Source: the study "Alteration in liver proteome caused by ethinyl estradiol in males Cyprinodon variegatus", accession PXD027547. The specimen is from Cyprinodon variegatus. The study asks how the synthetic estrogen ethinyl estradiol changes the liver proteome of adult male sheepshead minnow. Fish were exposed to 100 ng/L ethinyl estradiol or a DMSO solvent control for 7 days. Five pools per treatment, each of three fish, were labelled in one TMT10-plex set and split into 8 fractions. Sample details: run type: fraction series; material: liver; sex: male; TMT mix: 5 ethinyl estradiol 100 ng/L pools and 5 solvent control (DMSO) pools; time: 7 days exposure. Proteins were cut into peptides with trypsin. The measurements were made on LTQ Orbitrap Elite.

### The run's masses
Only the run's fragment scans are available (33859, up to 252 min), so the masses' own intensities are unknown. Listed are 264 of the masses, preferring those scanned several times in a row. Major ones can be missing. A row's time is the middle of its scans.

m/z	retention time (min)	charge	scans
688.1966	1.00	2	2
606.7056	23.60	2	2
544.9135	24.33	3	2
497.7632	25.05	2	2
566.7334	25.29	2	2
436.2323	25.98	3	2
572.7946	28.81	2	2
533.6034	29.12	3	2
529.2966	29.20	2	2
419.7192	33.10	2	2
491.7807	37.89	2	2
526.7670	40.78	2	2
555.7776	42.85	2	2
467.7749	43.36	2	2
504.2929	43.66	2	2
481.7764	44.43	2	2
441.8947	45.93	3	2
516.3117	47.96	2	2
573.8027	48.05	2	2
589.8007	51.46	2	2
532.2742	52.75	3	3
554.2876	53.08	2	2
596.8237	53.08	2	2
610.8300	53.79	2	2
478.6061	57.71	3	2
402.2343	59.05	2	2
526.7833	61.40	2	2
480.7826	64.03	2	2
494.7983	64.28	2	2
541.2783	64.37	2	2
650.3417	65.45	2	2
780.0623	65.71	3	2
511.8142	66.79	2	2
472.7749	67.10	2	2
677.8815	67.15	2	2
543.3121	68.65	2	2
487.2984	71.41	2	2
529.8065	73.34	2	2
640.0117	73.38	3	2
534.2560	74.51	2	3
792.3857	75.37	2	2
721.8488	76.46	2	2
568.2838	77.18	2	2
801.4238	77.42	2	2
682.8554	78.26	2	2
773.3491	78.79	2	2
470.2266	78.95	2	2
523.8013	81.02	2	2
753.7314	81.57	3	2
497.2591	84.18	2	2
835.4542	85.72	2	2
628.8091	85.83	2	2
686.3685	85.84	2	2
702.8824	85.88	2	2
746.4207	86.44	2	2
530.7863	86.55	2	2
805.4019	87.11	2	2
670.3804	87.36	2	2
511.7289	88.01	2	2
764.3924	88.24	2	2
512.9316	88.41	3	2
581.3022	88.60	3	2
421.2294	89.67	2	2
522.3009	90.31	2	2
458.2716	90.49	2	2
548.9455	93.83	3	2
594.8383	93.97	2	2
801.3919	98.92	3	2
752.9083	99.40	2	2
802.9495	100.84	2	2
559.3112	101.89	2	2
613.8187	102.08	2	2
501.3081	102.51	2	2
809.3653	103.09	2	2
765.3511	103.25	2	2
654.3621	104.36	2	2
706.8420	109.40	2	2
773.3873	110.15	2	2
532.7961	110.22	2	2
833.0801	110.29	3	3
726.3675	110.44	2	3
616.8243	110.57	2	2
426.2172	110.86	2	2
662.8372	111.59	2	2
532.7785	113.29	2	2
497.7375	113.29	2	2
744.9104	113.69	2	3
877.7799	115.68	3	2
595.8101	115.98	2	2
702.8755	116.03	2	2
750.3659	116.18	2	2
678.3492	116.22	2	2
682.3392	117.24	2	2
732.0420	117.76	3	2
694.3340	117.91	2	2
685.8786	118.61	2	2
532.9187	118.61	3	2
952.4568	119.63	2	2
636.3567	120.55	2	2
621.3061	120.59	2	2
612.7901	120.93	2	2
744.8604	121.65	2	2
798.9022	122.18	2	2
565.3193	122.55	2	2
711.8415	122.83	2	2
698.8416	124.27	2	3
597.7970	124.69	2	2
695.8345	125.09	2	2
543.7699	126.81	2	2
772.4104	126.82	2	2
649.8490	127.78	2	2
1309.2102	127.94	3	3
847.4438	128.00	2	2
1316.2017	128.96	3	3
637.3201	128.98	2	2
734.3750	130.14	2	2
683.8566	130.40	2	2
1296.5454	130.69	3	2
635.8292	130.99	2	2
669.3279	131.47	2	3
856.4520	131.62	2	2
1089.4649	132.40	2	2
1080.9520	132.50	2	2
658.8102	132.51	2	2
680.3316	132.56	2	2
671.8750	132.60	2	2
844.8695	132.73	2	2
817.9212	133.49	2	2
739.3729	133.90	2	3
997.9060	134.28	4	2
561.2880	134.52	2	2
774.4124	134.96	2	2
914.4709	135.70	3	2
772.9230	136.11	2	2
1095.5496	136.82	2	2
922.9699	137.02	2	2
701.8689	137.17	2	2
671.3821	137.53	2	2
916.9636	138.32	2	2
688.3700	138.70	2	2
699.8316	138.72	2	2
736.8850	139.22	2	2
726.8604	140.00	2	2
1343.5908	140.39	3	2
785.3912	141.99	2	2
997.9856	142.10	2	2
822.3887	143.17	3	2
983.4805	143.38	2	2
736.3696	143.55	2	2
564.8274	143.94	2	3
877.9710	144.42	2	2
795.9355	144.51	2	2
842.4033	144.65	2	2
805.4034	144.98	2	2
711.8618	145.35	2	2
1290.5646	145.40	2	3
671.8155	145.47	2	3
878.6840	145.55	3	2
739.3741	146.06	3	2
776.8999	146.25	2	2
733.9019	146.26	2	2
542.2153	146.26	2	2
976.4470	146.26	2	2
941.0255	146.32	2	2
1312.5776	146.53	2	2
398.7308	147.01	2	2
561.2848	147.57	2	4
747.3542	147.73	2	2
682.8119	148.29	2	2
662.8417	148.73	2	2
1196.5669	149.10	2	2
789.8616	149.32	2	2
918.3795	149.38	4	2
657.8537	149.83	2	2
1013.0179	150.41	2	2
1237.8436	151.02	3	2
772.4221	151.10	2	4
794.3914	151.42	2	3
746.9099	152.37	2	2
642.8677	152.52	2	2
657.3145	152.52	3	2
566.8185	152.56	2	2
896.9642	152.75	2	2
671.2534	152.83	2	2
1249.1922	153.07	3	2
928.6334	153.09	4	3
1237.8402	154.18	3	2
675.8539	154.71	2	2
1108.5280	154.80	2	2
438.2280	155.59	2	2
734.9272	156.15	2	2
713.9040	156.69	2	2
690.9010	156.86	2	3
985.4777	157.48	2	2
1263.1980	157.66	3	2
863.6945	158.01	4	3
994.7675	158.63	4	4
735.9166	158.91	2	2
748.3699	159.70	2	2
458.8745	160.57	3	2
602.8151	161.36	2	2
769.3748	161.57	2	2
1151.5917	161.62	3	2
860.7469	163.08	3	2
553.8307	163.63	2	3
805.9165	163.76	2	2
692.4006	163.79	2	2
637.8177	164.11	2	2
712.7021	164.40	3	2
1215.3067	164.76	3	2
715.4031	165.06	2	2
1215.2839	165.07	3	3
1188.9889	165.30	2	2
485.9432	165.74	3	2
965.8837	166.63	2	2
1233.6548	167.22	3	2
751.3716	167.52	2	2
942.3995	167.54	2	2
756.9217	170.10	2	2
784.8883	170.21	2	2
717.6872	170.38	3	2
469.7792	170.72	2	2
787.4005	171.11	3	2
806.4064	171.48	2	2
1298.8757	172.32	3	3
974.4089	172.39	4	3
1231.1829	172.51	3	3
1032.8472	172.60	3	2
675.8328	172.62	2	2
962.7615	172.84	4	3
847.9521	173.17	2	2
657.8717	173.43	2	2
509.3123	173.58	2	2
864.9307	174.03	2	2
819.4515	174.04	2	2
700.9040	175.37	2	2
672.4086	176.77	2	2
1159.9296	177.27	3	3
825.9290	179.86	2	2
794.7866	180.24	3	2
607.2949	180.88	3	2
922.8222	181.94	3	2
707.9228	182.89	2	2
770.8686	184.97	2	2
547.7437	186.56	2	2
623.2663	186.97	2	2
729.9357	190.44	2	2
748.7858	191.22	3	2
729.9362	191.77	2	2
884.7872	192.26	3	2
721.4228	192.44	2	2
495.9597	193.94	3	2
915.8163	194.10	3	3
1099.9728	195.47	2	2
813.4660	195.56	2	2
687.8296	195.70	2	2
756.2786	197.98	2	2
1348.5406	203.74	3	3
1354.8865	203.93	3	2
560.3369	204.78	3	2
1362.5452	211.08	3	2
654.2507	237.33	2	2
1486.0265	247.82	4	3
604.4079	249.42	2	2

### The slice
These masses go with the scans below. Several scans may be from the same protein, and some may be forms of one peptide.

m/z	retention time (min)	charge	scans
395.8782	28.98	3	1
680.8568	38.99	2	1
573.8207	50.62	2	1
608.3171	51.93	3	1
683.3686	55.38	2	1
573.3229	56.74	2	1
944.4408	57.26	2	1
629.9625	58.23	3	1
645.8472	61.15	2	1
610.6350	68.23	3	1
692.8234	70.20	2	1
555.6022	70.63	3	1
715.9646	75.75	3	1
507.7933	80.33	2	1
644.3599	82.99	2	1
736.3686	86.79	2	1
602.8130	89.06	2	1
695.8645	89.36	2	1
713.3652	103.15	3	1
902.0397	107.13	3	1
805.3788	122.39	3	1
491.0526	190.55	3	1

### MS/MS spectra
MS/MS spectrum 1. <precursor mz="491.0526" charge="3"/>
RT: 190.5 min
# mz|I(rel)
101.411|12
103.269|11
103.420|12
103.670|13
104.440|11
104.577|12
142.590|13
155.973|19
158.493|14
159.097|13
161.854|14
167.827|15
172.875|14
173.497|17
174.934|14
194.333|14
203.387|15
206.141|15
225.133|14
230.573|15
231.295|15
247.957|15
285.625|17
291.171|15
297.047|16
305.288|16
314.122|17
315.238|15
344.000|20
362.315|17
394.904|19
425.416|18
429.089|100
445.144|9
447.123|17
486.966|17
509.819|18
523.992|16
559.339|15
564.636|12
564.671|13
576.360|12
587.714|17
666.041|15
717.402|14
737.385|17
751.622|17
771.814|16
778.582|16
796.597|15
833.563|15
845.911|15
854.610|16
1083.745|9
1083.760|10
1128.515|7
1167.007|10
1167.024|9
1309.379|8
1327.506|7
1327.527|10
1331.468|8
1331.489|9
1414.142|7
Ranking: none found

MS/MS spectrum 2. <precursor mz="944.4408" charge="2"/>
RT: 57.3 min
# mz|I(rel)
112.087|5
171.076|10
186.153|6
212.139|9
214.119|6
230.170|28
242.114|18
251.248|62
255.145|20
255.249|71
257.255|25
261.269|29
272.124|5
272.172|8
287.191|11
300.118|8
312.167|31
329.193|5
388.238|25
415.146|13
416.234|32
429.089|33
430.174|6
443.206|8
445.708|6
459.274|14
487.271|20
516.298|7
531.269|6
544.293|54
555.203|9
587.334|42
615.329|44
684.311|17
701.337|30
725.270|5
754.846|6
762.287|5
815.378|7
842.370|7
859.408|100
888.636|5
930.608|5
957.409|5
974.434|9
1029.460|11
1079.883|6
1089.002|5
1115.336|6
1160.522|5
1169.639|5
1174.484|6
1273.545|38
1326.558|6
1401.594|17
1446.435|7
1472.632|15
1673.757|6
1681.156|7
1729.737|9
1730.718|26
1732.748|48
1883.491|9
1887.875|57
Ranking:
- (+229.16)-GEAGAP(+15.99)GESGSP(+15.99)GP(+15.99)MGPR (prob. 0.60)
- (+229.16)-GEAGAP(+15.99)GESGSP(+15.99)GPM(+15.99)GPR (prob. 0.15)
Too few site-determining ions to place the modification firmly.
Identified fragments for the leading candidate:
ion	m/z
y_2+	272.172
y_3+	329.193
y_10+	974.434
y_13+	1273.545
y_15+	1401.594
y_16+	1472.632
b_1+	287.191
b_2+	416.234
b_3+	487.271
b_4+	544.293
b_5+	615.329
y_2-NH3+	255.145
y_3-NH3+	312.167
y_4-NH3+	443.206
y_10-NH3+	957.409
a_2+	388.238
a_3+	459.274
a_4+	516.298
a_5+	587.334
precursor+	1887.875
GAP(+15.99) internal	242.114
P(+15.99)GE internal	300.118
imm(R-NH3)	112.087
cleaved tag	230.170

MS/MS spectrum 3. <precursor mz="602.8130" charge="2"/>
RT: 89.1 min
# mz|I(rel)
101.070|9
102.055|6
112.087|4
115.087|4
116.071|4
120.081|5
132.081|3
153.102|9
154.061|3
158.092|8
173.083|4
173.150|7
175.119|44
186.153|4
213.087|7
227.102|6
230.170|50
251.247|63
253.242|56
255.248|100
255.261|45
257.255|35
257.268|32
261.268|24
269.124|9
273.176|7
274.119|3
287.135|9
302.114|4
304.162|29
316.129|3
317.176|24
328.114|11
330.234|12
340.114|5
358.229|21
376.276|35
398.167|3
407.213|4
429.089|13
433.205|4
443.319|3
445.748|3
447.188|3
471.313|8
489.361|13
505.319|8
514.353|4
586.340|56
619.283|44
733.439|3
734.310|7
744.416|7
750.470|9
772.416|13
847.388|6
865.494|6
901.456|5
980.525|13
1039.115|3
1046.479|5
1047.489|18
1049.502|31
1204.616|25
Ranking:
- (+229.16)-QLDWEER (prob. 0.90)
Identified fragments:
ion	m/z
y_1+	175.119
y_2+	304.162
y_3+	433.205
y_4+	619.283
y_5+	734.310
y_6+	847.388
b_1+	358.229
b_2+	471.313
b_3+	586.340
b_4+	772.416
b_5+	901.456
y_1-NH3+	158.092
y_2-NH3+	287.135
a_1+	330.234
a_2+	443.319
precursor+	1204.616
imm(Q)	101.070
imm(E)	102.055
imm(R-NH3)	112.087
cleaved tag	230.170

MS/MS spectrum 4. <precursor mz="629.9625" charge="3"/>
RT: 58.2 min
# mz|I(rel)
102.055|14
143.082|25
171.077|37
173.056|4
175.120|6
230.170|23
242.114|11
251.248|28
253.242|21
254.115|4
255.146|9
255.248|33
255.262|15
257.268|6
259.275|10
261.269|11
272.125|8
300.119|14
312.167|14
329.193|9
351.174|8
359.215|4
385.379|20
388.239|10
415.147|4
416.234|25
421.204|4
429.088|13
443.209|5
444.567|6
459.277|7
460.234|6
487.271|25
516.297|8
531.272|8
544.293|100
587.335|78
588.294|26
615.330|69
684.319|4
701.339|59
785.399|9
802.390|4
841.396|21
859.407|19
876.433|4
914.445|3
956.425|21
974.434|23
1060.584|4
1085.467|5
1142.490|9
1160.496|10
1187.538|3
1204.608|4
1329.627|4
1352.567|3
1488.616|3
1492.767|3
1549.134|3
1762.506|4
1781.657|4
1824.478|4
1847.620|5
Ranking:
- (+229.16)-GEAGAP(+15.99)GESGSP(+15.99)GP(+15.99)MGPR (prob. 0.70)
Identified fragments:
ion	m/z
y_1+	175.120
y_3+	329.193
y_4+	460.234
y_10+	974.434
y_12+	1160.496
b_2+	416.234
b_3+	487.271
b_4+	544.293
b_5+	615.330
b_7+	785.399
b_8+	914.445
y_2-NH3+	255.146
y_3-NH3+	312.167
y_4-NH3+	443.209
y_10-H2O+	956.425
y_11-H2O+	1085.467
y_12-H2O+	1142.490
a_2+	388.239
a_3+	459.277
a_4+	516.297
a_5+	587.335
GAP(+15.99) internal	242.114
P(+15.99)GE internal	300.119
imm(E)	102.055
cleaved tag	230.170

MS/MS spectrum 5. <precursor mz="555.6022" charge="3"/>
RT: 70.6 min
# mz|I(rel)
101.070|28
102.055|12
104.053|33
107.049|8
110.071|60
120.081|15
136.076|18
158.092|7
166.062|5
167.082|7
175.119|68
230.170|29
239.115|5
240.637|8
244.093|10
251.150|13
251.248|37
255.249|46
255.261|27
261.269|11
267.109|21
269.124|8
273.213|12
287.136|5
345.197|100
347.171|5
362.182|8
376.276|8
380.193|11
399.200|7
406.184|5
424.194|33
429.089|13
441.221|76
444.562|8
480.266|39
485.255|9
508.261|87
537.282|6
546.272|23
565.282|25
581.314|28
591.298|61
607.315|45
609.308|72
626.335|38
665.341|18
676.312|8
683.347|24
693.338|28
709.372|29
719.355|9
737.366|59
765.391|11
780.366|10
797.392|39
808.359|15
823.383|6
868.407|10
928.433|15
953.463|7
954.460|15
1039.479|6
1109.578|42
Ranking:
- (+229.16)-DYTQMNELHER (prob. 0.99)
Identified fragments:
ion	m/z
y_1+	175.119
y_3+	441.221
y_5+	683.347
y_6+	797.392
y_6++	399.200
y_7+	928.433
b_1+	345.197
b_2+	508.261
b_3+	609.308
b_4+	737.366
b_5+	868.407
y_1-NH3+	158.092
y_2-NH3+	287.136
y_3-NH3+	424.194
y_4-NH3+	537.282
y_5-H2O+	665.341
y_6-NH3+	780.366
b_3-H2O+	591.298
b_4-H2O+	719.355
a_2+	480.266
a_3+	581.314
a_4+	709.372
HE-CO internal	239.115
NE internal	244.093
LH internal	251.150
HE internal	267.109
ELH-H2O internal	362.182
ELH internal	380.193
imm(Q)	101.070
imm(E)	102.055
imm(M)	104.053
imm(H)	110.071
imm(Y)	136.076
cleaved tag	230.170

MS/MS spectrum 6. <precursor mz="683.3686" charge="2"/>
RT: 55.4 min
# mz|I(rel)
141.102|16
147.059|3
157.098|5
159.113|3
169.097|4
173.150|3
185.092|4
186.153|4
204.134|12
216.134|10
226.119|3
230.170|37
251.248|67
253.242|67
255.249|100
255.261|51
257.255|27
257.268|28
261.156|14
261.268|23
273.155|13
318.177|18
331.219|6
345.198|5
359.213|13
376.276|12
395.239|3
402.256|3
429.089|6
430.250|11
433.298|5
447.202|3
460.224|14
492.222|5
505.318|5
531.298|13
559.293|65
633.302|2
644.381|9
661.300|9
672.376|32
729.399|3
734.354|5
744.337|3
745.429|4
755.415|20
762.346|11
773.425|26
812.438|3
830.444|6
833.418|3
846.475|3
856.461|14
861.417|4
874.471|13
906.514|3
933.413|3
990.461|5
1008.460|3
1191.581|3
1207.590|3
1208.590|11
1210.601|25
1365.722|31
Ranking:
- (+229.16)-DDSNTVEK(+229.16) (prob. 0.90)
Identified fragments:
ion	m/z
y_1+	376.276
y_2+	505.318
y_6+	906.514
b_1+	345.198
b_2+	460.224
b_4+	661.300
b_5+	762.346
b_6+	861.417
b_7+	990.461
b_5-H2O+	744.337
a_4+	633.302
a_5+	734.354
a_6+	833.418
precursor+	1365.722
cleaved tag	230.170

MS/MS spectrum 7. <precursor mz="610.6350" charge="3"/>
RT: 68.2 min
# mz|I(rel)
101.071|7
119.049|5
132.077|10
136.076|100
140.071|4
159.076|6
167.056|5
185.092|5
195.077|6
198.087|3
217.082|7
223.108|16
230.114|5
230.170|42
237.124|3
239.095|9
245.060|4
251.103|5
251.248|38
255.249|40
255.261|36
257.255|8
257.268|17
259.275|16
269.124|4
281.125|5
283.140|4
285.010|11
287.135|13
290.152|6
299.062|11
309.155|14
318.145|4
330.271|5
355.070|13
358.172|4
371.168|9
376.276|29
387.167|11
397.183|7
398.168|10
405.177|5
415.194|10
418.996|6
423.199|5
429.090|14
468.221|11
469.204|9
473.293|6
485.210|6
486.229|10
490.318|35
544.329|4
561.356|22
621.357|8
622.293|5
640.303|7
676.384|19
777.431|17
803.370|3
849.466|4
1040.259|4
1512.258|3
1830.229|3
Ranking:
- QTGQAPGYSYTDANK(+229.16) (prob. 0.99)
Identified fragments:
ion	m/z
y_1+	376.276
y_2+	490.318
y_3+	561.356
y_4+	676.384
y_5+	777.431
b_2+	230.114
b_3+	287.135
b_4+	415.194
b_5+	486.229
b_7+	640.303
b_8+	803.370
y_2-NH3+	473.293
y_3-NH3+	544.329
b_3-H2O+	269.124
b_4-H2O+	397.183
b_4-NH3+	398.168
b_5-H2O+	468.221
b_5-NH3+	469.204
b_7-H2O+	622.293
a_1+	101.071
TG internal	159.076
TD internal	217.082
YS-CO internal	223.108
YS internal	251.103
PGY internal	318.145
TGQA internal	358.172
PGYS internal	405.177
imm(Y)	136.076
cleaved tag	230.170

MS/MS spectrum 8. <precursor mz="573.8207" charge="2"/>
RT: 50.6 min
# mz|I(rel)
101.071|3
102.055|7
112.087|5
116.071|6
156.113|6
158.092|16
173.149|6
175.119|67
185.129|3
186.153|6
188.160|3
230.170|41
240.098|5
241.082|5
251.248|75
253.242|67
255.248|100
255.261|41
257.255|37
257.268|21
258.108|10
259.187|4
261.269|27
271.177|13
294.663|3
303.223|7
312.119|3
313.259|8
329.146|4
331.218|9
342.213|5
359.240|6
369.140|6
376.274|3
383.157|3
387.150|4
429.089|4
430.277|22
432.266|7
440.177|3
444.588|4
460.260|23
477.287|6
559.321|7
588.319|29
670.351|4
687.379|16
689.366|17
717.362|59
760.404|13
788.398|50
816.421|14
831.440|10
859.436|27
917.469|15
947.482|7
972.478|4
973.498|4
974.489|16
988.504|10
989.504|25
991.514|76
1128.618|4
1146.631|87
Ranking:
- (+229.16)-TEQEAALR (prob. 0.99)
Identified fragments:
ion	m/z
y_1+	175.119
y_3+	359.240
y_4+	430.277
y_5+	559.321
y_6+	687.379
y_7+	816.421
b_1+	331.218
b_2+	460.260
b_3+	588.319
b_4+	717.362
b_5+	788.398
b_6+	859.436
y_1-NH3+	158.092
y_2-NH3+	271.177
y_3-NH3+	342.213
y_6-NH3+	670.351
a_1+	303.223
a_2+	432.266
a_4+	689.366
a_5+	760.404
a_6+	831.440
precursor+	1146.631
QEA internal	329.146
EQE-H2O internal	369.140
EQE internal	387.150
imm(Q)	101.071
imm(E)	102.055
imm(R-NH3)	112.087
cleaved tag	230.170

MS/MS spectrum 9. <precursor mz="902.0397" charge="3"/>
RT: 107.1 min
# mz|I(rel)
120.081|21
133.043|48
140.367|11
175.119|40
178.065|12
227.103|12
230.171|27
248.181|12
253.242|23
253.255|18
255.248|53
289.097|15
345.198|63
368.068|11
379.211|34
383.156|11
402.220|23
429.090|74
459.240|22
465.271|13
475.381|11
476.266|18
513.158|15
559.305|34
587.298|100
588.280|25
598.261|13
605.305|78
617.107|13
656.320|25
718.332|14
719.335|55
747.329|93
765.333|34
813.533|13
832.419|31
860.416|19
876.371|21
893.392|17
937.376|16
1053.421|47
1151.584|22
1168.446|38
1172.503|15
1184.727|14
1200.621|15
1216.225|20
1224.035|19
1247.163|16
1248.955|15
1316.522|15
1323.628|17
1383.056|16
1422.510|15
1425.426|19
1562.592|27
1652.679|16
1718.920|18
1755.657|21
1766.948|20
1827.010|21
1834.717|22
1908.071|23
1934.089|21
Ranking:
- (+229.16)-N(+0.98)GGQC(+57.02)IQDGNDFDC(+57.02)QC(+57.02)PEGFR (prob. 0.99)
Identified fragments:
ion	m/z
y_1+	175.119
y_3+	379.211
y_5+	605.305
y_6+	765.333
y_7+	893.392
y_8+	1053.421
y_9+	1168.446
b_1+	345.198
b_2+	402.220
b_3+	459.240
b_4+	587.298
b_5+	747.329
b_6+	860.416
y_5-NH3+	588.280
y_7-NH3+	876.371
a_4+	559.305
a_5+	719.335
a_6+	832.419
PE internal	227.103
QC(+57.02) internal	289.097
imm(F)	120.081
imm(C(cam))	133.043
cleaved tag	230.171

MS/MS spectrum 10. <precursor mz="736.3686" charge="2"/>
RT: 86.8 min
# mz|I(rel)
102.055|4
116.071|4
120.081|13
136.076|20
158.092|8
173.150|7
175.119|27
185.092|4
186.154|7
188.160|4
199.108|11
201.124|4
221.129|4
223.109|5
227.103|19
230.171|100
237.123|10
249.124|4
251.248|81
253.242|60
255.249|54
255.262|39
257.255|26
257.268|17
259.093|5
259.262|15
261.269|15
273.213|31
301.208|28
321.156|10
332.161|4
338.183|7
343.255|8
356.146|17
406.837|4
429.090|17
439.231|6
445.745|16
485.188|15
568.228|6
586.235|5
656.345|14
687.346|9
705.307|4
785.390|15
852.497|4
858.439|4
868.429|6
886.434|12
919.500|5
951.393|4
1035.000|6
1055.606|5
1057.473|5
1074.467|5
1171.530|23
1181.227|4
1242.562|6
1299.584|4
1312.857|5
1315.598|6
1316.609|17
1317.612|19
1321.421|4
Ranking:
- (+229.16)-APEEETFTYR (prob. 0.99)
Identified fragments:
ion	m/z
y_1+	175.119
y_2+	338.183
y_3+	439.231
y_5+	687.346
y_8+	1074.467
y_9+	1171.530
b_1+	301.208
b_4+	656.345
b_5+	785.390
b_6+	886.434
y_1-NH3+	158.092
y_2-NH3+	321.156
b_6-H2O+	868.429
a_1+	273.213
a_6+	858.439
PEE internal	356.146
PEEE internal	485.188
PEEET internal	586.235
imm(E)	102.055
imm(F)	120.081
imm(Y)	136.076
cleaved tag	230.171

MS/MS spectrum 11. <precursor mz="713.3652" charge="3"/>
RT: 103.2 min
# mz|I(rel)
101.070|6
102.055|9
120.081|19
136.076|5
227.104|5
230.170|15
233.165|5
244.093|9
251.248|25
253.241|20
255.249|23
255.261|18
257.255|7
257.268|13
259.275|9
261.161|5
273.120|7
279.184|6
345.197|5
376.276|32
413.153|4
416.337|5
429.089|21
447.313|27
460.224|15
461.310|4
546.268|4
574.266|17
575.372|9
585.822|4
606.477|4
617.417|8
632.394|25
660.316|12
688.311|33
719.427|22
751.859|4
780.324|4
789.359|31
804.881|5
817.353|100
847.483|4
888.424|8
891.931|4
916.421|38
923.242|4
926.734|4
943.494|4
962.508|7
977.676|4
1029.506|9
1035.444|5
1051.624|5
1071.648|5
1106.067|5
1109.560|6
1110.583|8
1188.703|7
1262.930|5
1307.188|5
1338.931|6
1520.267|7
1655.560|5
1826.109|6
Ranking:
- (+229.16)-DDNNEVLFDQSGQAK(+229.16) (prob. 0.99)
Identified fragments:
ion	m/z
y_1+	376.276
y_2+	447.313
y_3+	575.372
y_4+	632.394
y_5+	719.427
y_6+	847.483
y_7+	962.508
b_1+	345.197
b_2+	460.224
b_3+	574.266
b_4+	688.311
b_5+	817.353
b_6+	916.421
b_7+	1029.506
a_3+	546.268
a_4+	660.316
a_5+	789.359
a_6+	888.424
LF-CO internal	233.165
NE internal	244.093
LF internal	261.161
QSG internal	273.120
imm(Q)	101.070
imm(E)	102.055
imm(F)	120.081
cleaved tag	230.170

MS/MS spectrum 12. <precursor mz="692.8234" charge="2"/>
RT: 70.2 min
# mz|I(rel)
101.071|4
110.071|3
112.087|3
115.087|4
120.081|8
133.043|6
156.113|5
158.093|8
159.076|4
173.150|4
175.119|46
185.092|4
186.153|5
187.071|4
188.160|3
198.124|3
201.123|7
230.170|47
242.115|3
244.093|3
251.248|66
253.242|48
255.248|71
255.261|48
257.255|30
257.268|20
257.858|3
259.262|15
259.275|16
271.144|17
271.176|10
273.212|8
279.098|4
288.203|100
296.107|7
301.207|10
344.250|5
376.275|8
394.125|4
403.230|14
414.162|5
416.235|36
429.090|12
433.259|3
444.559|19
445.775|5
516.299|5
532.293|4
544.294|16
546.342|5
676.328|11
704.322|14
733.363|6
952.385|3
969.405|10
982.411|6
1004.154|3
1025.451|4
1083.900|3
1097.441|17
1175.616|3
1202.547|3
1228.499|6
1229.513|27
Ranking:
- (+229.16)-ADQC(+57.02)YDDIR (prob. 0.99)
Identified fragments:
ion	m/z
y_1+	175.119
y_2+	288.203
y_3+	403.230
y_7+	969.405
b_1+	301.207
b_2+	416.235
b_3+	544.294
b_4+	704.322
b_6+	982.411
b_7+	1097.441
y_1-NH3+	158.093
y_2-NH3+	271.176
y_7-NH3+	952.385
a_1+	273.212
a_3+	516.299
a_4+	676.328
YDD internal	394.125
imm(Q)	101.071
imm(R-NH3)	112.087
imm(C(cam))	133.043
cleaved tag	230.170

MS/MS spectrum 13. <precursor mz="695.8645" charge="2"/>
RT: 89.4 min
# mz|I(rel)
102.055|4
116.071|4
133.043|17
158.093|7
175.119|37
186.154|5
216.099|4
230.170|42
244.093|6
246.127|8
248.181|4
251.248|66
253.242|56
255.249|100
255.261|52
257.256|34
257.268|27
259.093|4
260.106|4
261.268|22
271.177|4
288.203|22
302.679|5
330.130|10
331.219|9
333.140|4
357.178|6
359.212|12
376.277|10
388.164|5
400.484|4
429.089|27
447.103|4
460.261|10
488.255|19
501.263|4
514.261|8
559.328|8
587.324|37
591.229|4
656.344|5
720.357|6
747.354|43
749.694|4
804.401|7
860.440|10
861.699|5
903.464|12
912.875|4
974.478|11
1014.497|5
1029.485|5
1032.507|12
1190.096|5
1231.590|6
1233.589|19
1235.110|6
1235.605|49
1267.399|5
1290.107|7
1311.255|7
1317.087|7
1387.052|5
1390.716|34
Ranking:
- (+229.16)-EEVC(+57.02)INEIR (prob. 0.98)
Identified fragments:
ion	m/z
y_1+	175.119
y_2+	288.203
y_6+	804.401
y_7+	903.464
y_8+	1032.507
b_1+	359.212
b_2+	488.255
b_3+	587.324
b_4+	747.354
b_5+	860.440
b_6+	974.478
y_1-NH3+	158.093
y_2-NH3+	271.177
y_4-NH3+	514.261
y_8-H2O+	1014.497
a_1+	331.219
a_2+	460.261
a_3+	559.328
precursor+	1390.716
INE internal	357.178
C(+57.02)IN internal	388.164
imm(E)	102.055
imm(C(cam))	133.043
cleaved tag	230.170

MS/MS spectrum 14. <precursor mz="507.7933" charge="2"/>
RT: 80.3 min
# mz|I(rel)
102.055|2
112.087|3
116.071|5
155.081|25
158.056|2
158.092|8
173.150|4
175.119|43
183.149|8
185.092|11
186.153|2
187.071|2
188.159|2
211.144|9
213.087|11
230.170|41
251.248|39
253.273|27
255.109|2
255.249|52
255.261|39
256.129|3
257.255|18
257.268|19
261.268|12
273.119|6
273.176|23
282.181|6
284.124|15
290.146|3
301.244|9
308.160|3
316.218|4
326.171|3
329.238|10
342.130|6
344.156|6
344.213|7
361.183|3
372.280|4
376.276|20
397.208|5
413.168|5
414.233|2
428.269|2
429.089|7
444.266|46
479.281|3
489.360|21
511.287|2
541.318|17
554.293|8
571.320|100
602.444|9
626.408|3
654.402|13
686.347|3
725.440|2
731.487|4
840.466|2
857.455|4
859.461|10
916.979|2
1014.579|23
Ranking:
- (+229.16)-VDPLADR (prob. 0.99)
Identified fragments:
ion	m/z
y_1+	175.119
y_2+	290.146
y_3+	361.183
y_5+	571.320
y_6+	686.347
b_1+	329.238
b_2+	444.266
b_3+	541.318
b_4+	654.402
b_5+	725.440
b_6+	840.466
y_1-NH3+	158.092
y_2-NH3+	273.119
y_3-NH3+	344.156
y_5-NH3+	554.293
a_1+	301.244
a_4+	626.408
precursor+	1014.579
PLA internal	282.181
DPL internal	326.171
DPLA internal	397.208
imm(R-NH3)	112.087
cleaved tag	230.170

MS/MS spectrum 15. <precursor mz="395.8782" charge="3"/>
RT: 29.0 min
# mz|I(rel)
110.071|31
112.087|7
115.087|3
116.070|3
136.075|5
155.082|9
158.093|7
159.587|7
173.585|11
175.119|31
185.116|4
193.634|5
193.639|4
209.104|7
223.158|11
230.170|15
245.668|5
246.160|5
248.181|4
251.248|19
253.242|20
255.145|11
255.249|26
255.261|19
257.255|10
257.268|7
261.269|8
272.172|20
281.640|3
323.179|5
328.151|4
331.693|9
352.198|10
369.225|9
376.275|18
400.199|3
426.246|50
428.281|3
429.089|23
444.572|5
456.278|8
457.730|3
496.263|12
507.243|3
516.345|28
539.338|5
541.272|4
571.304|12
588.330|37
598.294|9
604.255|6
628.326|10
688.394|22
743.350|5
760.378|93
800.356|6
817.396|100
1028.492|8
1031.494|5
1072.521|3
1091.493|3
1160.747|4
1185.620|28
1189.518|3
Ranking:
- (+229.16)-RSDGDGPPR (prob. 0.99)
Identified fragments:
ion	m/z
y_1+	175.119
y_2+	272.172
y_3+	369.225
y_3++	185.116
y_4+	426.246
y_5+	541.272
y_6+	598.294
y_8+	800.356
b_1++	193.639
b_3+	588.330
b_4++	323.179
b_5+	760.378
b_6+	817.396
b_7++	457.730
y_1-NH3+	158.093
y_2-NH3+	255.145
y_3-NH3+	352.198
b_2-NH3+	456.278
b_3-NH3+	571.304
b_4-NH3+	628.326
b_5-NH3+	743.350
b_6-H2O++	400.199
precursor+	1185.620
GP internal	155.082
imm(R-NH3)	112.087
cleaved tag	230.170

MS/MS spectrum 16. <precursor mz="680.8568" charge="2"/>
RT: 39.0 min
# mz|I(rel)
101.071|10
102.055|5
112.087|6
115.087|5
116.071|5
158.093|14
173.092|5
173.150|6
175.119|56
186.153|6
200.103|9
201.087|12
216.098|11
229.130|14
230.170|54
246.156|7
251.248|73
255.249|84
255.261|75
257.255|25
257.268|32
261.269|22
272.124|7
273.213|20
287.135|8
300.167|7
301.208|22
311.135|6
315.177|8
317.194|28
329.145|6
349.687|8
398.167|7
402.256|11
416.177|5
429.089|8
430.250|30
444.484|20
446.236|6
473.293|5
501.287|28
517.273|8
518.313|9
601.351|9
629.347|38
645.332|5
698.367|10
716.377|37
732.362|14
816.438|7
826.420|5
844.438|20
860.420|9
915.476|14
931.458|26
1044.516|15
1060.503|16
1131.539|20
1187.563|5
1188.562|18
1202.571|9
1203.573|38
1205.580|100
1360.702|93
Ranking:
- (+229.16)-AEAQSQAEAAR (prob. 0.99)
Identified fragments:
ion	m/z
y_1+	175.119
y_2+	246.156
y_3+	317.194
y_4+	446.236
y_5+	517.273
y_6+	645.332
y_7+	732.362
y_8+	860.420
y_9+	931.458
y_10+	1060.503
b_1+	301.208
b_2+	430.250
b_3+	501.287
b_4+	629.347
b_5+	716.377
b_6+	844.438
b_7+	915.476
b_8+	1044.516
y_1-NH3+	158.093
y_2-NH3+	229.130
y_3-NH3+	300.167
b_5-H2O+	698.367
b_6-H2O+	826.420
a_1+	273.213
a_2+	402.256
a_3+	473.293
a_4+	601.351
a_6+	816.438
precursor+	1360.702
AEA internal	272.124
AQS internal	287.135
EAQ-H2O internal	311.135
EAQ internal	329.145
EAQS internal	416.177
imm(Q)	101.071
imm(E)	102.055
imm(R-NH3)	112.087
cleaved tag	230.170

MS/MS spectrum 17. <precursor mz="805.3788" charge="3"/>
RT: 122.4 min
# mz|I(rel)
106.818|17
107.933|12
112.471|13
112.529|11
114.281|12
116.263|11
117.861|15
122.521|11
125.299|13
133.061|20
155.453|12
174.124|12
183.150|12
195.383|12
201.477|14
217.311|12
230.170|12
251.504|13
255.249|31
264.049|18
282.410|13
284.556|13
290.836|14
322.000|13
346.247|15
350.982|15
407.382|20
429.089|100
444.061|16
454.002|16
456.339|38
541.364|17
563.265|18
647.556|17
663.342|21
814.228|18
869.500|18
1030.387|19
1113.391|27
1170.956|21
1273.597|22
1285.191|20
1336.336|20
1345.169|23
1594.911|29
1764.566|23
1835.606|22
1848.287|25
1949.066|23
Ranking:
- (+229.16)-LLPDNSNNQEDESQPIEEN (prob. 0.55)
Identified fragments:
ion	m/z
y_1+	133.061
b_2+	456.339
b_6+	869.500
cleaved tag	230.170

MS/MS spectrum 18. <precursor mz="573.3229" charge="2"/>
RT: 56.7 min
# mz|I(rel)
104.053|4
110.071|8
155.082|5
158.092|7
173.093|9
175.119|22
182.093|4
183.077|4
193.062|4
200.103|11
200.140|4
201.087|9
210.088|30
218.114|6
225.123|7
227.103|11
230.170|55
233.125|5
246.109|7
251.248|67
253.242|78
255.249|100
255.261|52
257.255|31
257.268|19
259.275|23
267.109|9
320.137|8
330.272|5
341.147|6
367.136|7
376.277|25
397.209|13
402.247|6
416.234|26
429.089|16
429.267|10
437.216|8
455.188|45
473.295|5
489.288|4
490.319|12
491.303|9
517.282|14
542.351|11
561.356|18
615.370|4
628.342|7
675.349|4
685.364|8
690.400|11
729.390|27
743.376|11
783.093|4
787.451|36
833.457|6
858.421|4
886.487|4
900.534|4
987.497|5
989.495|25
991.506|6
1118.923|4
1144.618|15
Ranking: no confident match

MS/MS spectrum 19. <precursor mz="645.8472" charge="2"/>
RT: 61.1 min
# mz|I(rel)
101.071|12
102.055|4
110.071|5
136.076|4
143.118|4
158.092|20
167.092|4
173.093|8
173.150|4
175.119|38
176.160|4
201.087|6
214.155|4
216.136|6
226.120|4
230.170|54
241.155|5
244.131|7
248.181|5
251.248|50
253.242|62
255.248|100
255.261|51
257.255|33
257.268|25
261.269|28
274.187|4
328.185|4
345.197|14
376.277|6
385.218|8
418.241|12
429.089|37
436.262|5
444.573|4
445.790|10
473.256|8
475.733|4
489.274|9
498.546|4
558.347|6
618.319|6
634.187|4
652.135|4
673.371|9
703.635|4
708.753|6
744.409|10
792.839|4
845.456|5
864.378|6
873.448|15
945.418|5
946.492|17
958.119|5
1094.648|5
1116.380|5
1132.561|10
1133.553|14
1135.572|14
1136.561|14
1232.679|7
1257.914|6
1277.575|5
Ranking:
- (+229.16)-DQLSAEATAR (prob. 0.98)
Identified fragments:
ion	m/z
y_1+	175.119
y_4+	418.241
y_6+	618.319
y_9+	946.492
b_1+	345.197
b_2+	473.256
b_4+	673.371
b_5+	744.409
b_6+	873.448
y_1-NH3+	158.092
a_3+	558.347
a_6+	845.456
imm(Q)	101.071
imm(E)	102.055
cleaved tag	230.170

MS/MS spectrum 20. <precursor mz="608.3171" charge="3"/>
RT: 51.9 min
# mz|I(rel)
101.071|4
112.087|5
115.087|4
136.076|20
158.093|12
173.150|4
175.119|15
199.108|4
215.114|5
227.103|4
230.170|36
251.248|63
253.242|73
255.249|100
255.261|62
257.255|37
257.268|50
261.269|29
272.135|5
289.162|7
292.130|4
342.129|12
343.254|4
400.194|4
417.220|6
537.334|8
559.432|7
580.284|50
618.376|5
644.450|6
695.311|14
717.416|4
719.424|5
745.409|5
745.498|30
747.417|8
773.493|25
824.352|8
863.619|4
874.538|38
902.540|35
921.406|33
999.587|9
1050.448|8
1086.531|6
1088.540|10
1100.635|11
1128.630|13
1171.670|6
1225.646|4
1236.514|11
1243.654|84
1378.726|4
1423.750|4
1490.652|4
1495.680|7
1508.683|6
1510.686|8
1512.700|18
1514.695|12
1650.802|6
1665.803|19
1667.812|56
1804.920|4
Ranking:
- (+229.16)-K(+229.16)GEEPEDYQGGR (prob. 0.99)
Identified fragments:
ion	m/z
y_1+	175.119
y_3+	289.162
y_4+	417.220
y_5+	580.284
y_6+	695.311
y_7+	824.352
y_8+	921.406
y_9+	1050.448
y_11+	1236.514
b_2+	644.450
b_3+	773.493
b_4+	902.540
b_5+	999.587
b_6+	1128.630
b_7+	1243.654
y_1-NH3+	158.093
y_2-NH3+	215.114
y_3-NH3+	272.135
y_4-NH3+	400.194
b_7-H2O+	1225.646
a_1+	559.432
a_3+	745.498
a_4+	874.538
a_6+	1100.635
PED internal	342.129
imm(Q)	101.071
imm(R-NH3)	112.087
imm(Y)	136.076
cleaved tag	230.170

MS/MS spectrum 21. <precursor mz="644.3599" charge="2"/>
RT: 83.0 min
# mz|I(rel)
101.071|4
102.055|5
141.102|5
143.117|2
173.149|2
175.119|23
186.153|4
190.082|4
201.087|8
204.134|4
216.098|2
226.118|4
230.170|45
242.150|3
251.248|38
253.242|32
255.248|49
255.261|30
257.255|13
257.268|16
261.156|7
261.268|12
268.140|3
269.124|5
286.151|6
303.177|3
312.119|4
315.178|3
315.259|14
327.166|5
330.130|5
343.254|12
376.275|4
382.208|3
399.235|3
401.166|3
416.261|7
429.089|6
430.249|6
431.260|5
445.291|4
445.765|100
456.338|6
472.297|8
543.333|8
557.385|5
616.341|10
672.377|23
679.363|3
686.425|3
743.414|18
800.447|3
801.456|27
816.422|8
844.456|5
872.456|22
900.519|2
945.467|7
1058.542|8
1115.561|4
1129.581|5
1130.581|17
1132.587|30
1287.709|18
Ranking:
- (+229.16)-IEAEAELQR (prob. 0.99)
Identified fragments:
ion	m/z
y_1+	175.119
y_2+	303.177
y_3+	416.261
y_5+	616.341
y_7+	816.422
y_8+	945.467
b_1+	343.254
b_2+	472.297
b_3+	543.333
b_4+	672.377
b_5+	743.414
b_6+	872.456
y_2-NH3+	286.151
y_3-NH3+	399.235
a_1+	315.259
a_6+	844.456
precursor+	1287.709
EAE-H2O internal	312.119
EAE internal	330.130
EAEA internal	401.166
imm(Q)	101.071
imm(E)	102.055
cleaved tag	230.170

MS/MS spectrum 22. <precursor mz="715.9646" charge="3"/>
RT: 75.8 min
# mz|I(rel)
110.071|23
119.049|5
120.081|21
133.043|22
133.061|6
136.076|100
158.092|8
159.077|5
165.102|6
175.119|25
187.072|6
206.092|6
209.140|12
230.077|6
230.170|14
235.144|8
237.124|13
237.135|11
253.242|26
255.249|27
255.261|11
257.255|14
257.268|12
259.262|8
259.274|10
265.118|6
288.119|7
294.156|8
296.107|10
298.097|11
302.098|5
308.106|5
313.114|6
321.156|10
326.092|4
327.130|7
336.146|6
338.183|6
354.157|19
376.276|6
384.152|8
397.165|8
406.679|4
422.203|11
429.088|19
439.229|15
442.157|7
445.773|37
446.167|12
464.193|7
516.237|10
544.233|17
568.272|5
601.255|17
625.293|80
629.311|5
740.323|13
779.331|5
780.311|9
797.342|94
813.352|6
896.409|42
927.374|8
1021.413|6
Ranking:
- FC(+57.02)HVGPNDC(+57.02)YVGDGETYR (prob. 0.99)
Identified fragments:
ion	m/z
y_1+	175.119
y_2+	338.183
y_3+	439.229
y_4+	568.272
y_5+	625.293
y_6+	740.323
y_7+	797.342
y_8+	896.409
b_2+	308.106
b_4+	544.233
b_5+	601.255
b_7++	406.679
b_8+	927.374
b_8++	464.193
y_1-NH3+	158.092
y_2-NH3+	321.156
y_3-NH3+	422.203
y_7-H2O+	779.331
y_7-NH3+	780.311
a_4+	516.237
GE-CO internal	159.077
GE internal	187.072
HV-CO internal	209.140
ND internal	230.077
TY-CO internal	237.124
HV internal	237.135
TY internal	265.118
GET internal	288.119
HVG internal	294.156
C(+57.02)H internal	298.097
DGE internal	302.098
PND internal	327.130
GPND internal	384.152
C(+57.02)HV internal	397.165
imm(H)	110.071
imm(F)	120.081
imm(C(cam))	133.043
imm(Y)	136.076

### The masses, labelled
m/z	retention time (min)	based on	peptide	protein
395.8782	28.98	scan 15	(+229.16)-RSDGDGPPR	Major vault protein (A0A3Q2D114)
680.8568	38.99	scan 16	(+229.16)-AEAQSQAEAAR	Major vault protein (A0A3Q2D114)
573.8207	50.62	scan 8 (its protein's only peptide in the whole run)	(+229.16)-TEQEAALR	Amine oxidase (A0A3Q2ECD6) (rests on one peptide)
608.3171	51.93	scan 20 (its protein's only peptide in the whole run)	(+229.16)-K(+229.16)GEEPEDYQGGR	Protein disulfide-isomerase A6 (A0A3Q2C8E9) (rests on one peptide)
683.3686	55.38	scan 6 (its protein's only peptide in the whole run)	(+229.16)-DDSNTVEK(+229.16)	Cell division control protein 42 homolog (A0A3Q2C6L7) (rests on one peptide)
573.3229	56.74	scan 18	unlabelled	-
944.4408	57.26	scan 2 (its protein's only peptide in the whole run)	(+229.16)-GEAGAP(+15.99)GESGSP(+15.99)GP(+15.99)MGPR (uncertain)	COL2A1, if the peptide is right (rests on one peptide)
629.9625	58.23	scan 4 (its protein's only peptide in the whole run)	(+229.16)-GEAGAP(+15.99)GESGSP(+15.99)GP(+15.99)MGPR (uncertain)	COL2A1, if the peptide is right (rests on one peptide)
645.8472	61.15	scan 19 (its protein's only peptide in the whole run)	(+229.16)-DQLSAEATAR	Carboxyl-terminal PDZ ligand of neuronal nitric oxide synthase protein (A0A3Q2D6U6) (rests on one peptide)
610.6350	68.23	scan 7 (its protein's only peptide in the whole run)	QTGQAPGYSYTDANK(+229.16)	Cytochrome c, somatic b (A0A3Q2CAD7) (rests on one peptide)
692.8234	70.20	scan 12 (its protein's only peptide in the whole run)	(+229.16)-ADQC(+57.02)YDDIR	Coronin (A0A3Q2CVV6) (rests on one peptide)
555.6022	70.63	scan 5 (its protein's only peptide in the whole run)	(+229.16)-DYTQMNELHER	Glutathione peroxidase (A0A3Q2C6F1) (rests on one peptide)
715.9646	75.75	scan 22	FC(+57.02)HVGPNDC(+57.02)YVGDGETYR	trypsin (A0A3Q2EB49)
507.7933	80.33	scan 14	(+229.16)-VDPLADR	Major vault protein (A0A3Q2D114)
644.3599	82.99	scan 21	(+229.16)-IEAEAELQR	Major vault protein (A0A3Q2D114)
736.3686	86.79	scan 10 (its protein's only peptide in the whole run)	(+229.16)-APEEETFTYR	Vesicle amine transport 1 (A0A3Q2CWL1) (rests on one peptide)
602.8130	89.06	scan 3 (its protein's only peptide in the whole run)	(+229.16)-QLDWEER	Ceramide synthase 5 (A0A3Q2D2E6) (rests on one peptide)
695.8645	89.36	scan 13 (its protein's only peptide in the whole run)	(+229.16)-EEVC(+57.02)INEIR	GMP synthase [glutamine-hydrolyzing] (A0A3Q2E5L2) (rests on one peptide)
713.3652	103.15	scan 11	(+229.16)-DDNNEVLFDQSGQAK(+229.16)	Major vault protein (A0A3Q2D114)
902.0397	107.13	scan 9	(+229.16)-N(+0.98)GGQC(+57.02)IQDGNDFDC(+57.02)QC(+57.02)PEGFR	trypsin (A0A3Q2EB49)
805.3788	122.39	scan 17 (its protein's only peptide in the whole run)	(+229.16)-LLPDNSNNQEDESQPIEEN (uncertain)	phosphatidate phosphatase (A0A3Q2GIC8), if the peptide is right (rests on one peptide)
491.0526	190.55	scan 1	unlabelled	-

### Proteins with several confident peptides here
- Scans 9 and 22: 2 peptides of trypsin (A0A3Q2EB49). These scans cover residues 218-238 and 241-258 of its 642 residues.
- Scans 11, 14, 15, 16 and 21: 5 peptides of Major vault protein (A0A3Q2D114). These scans cover residues 81-95, 466-472, 476-484, 746-756 and 775-783 of its 881 residues.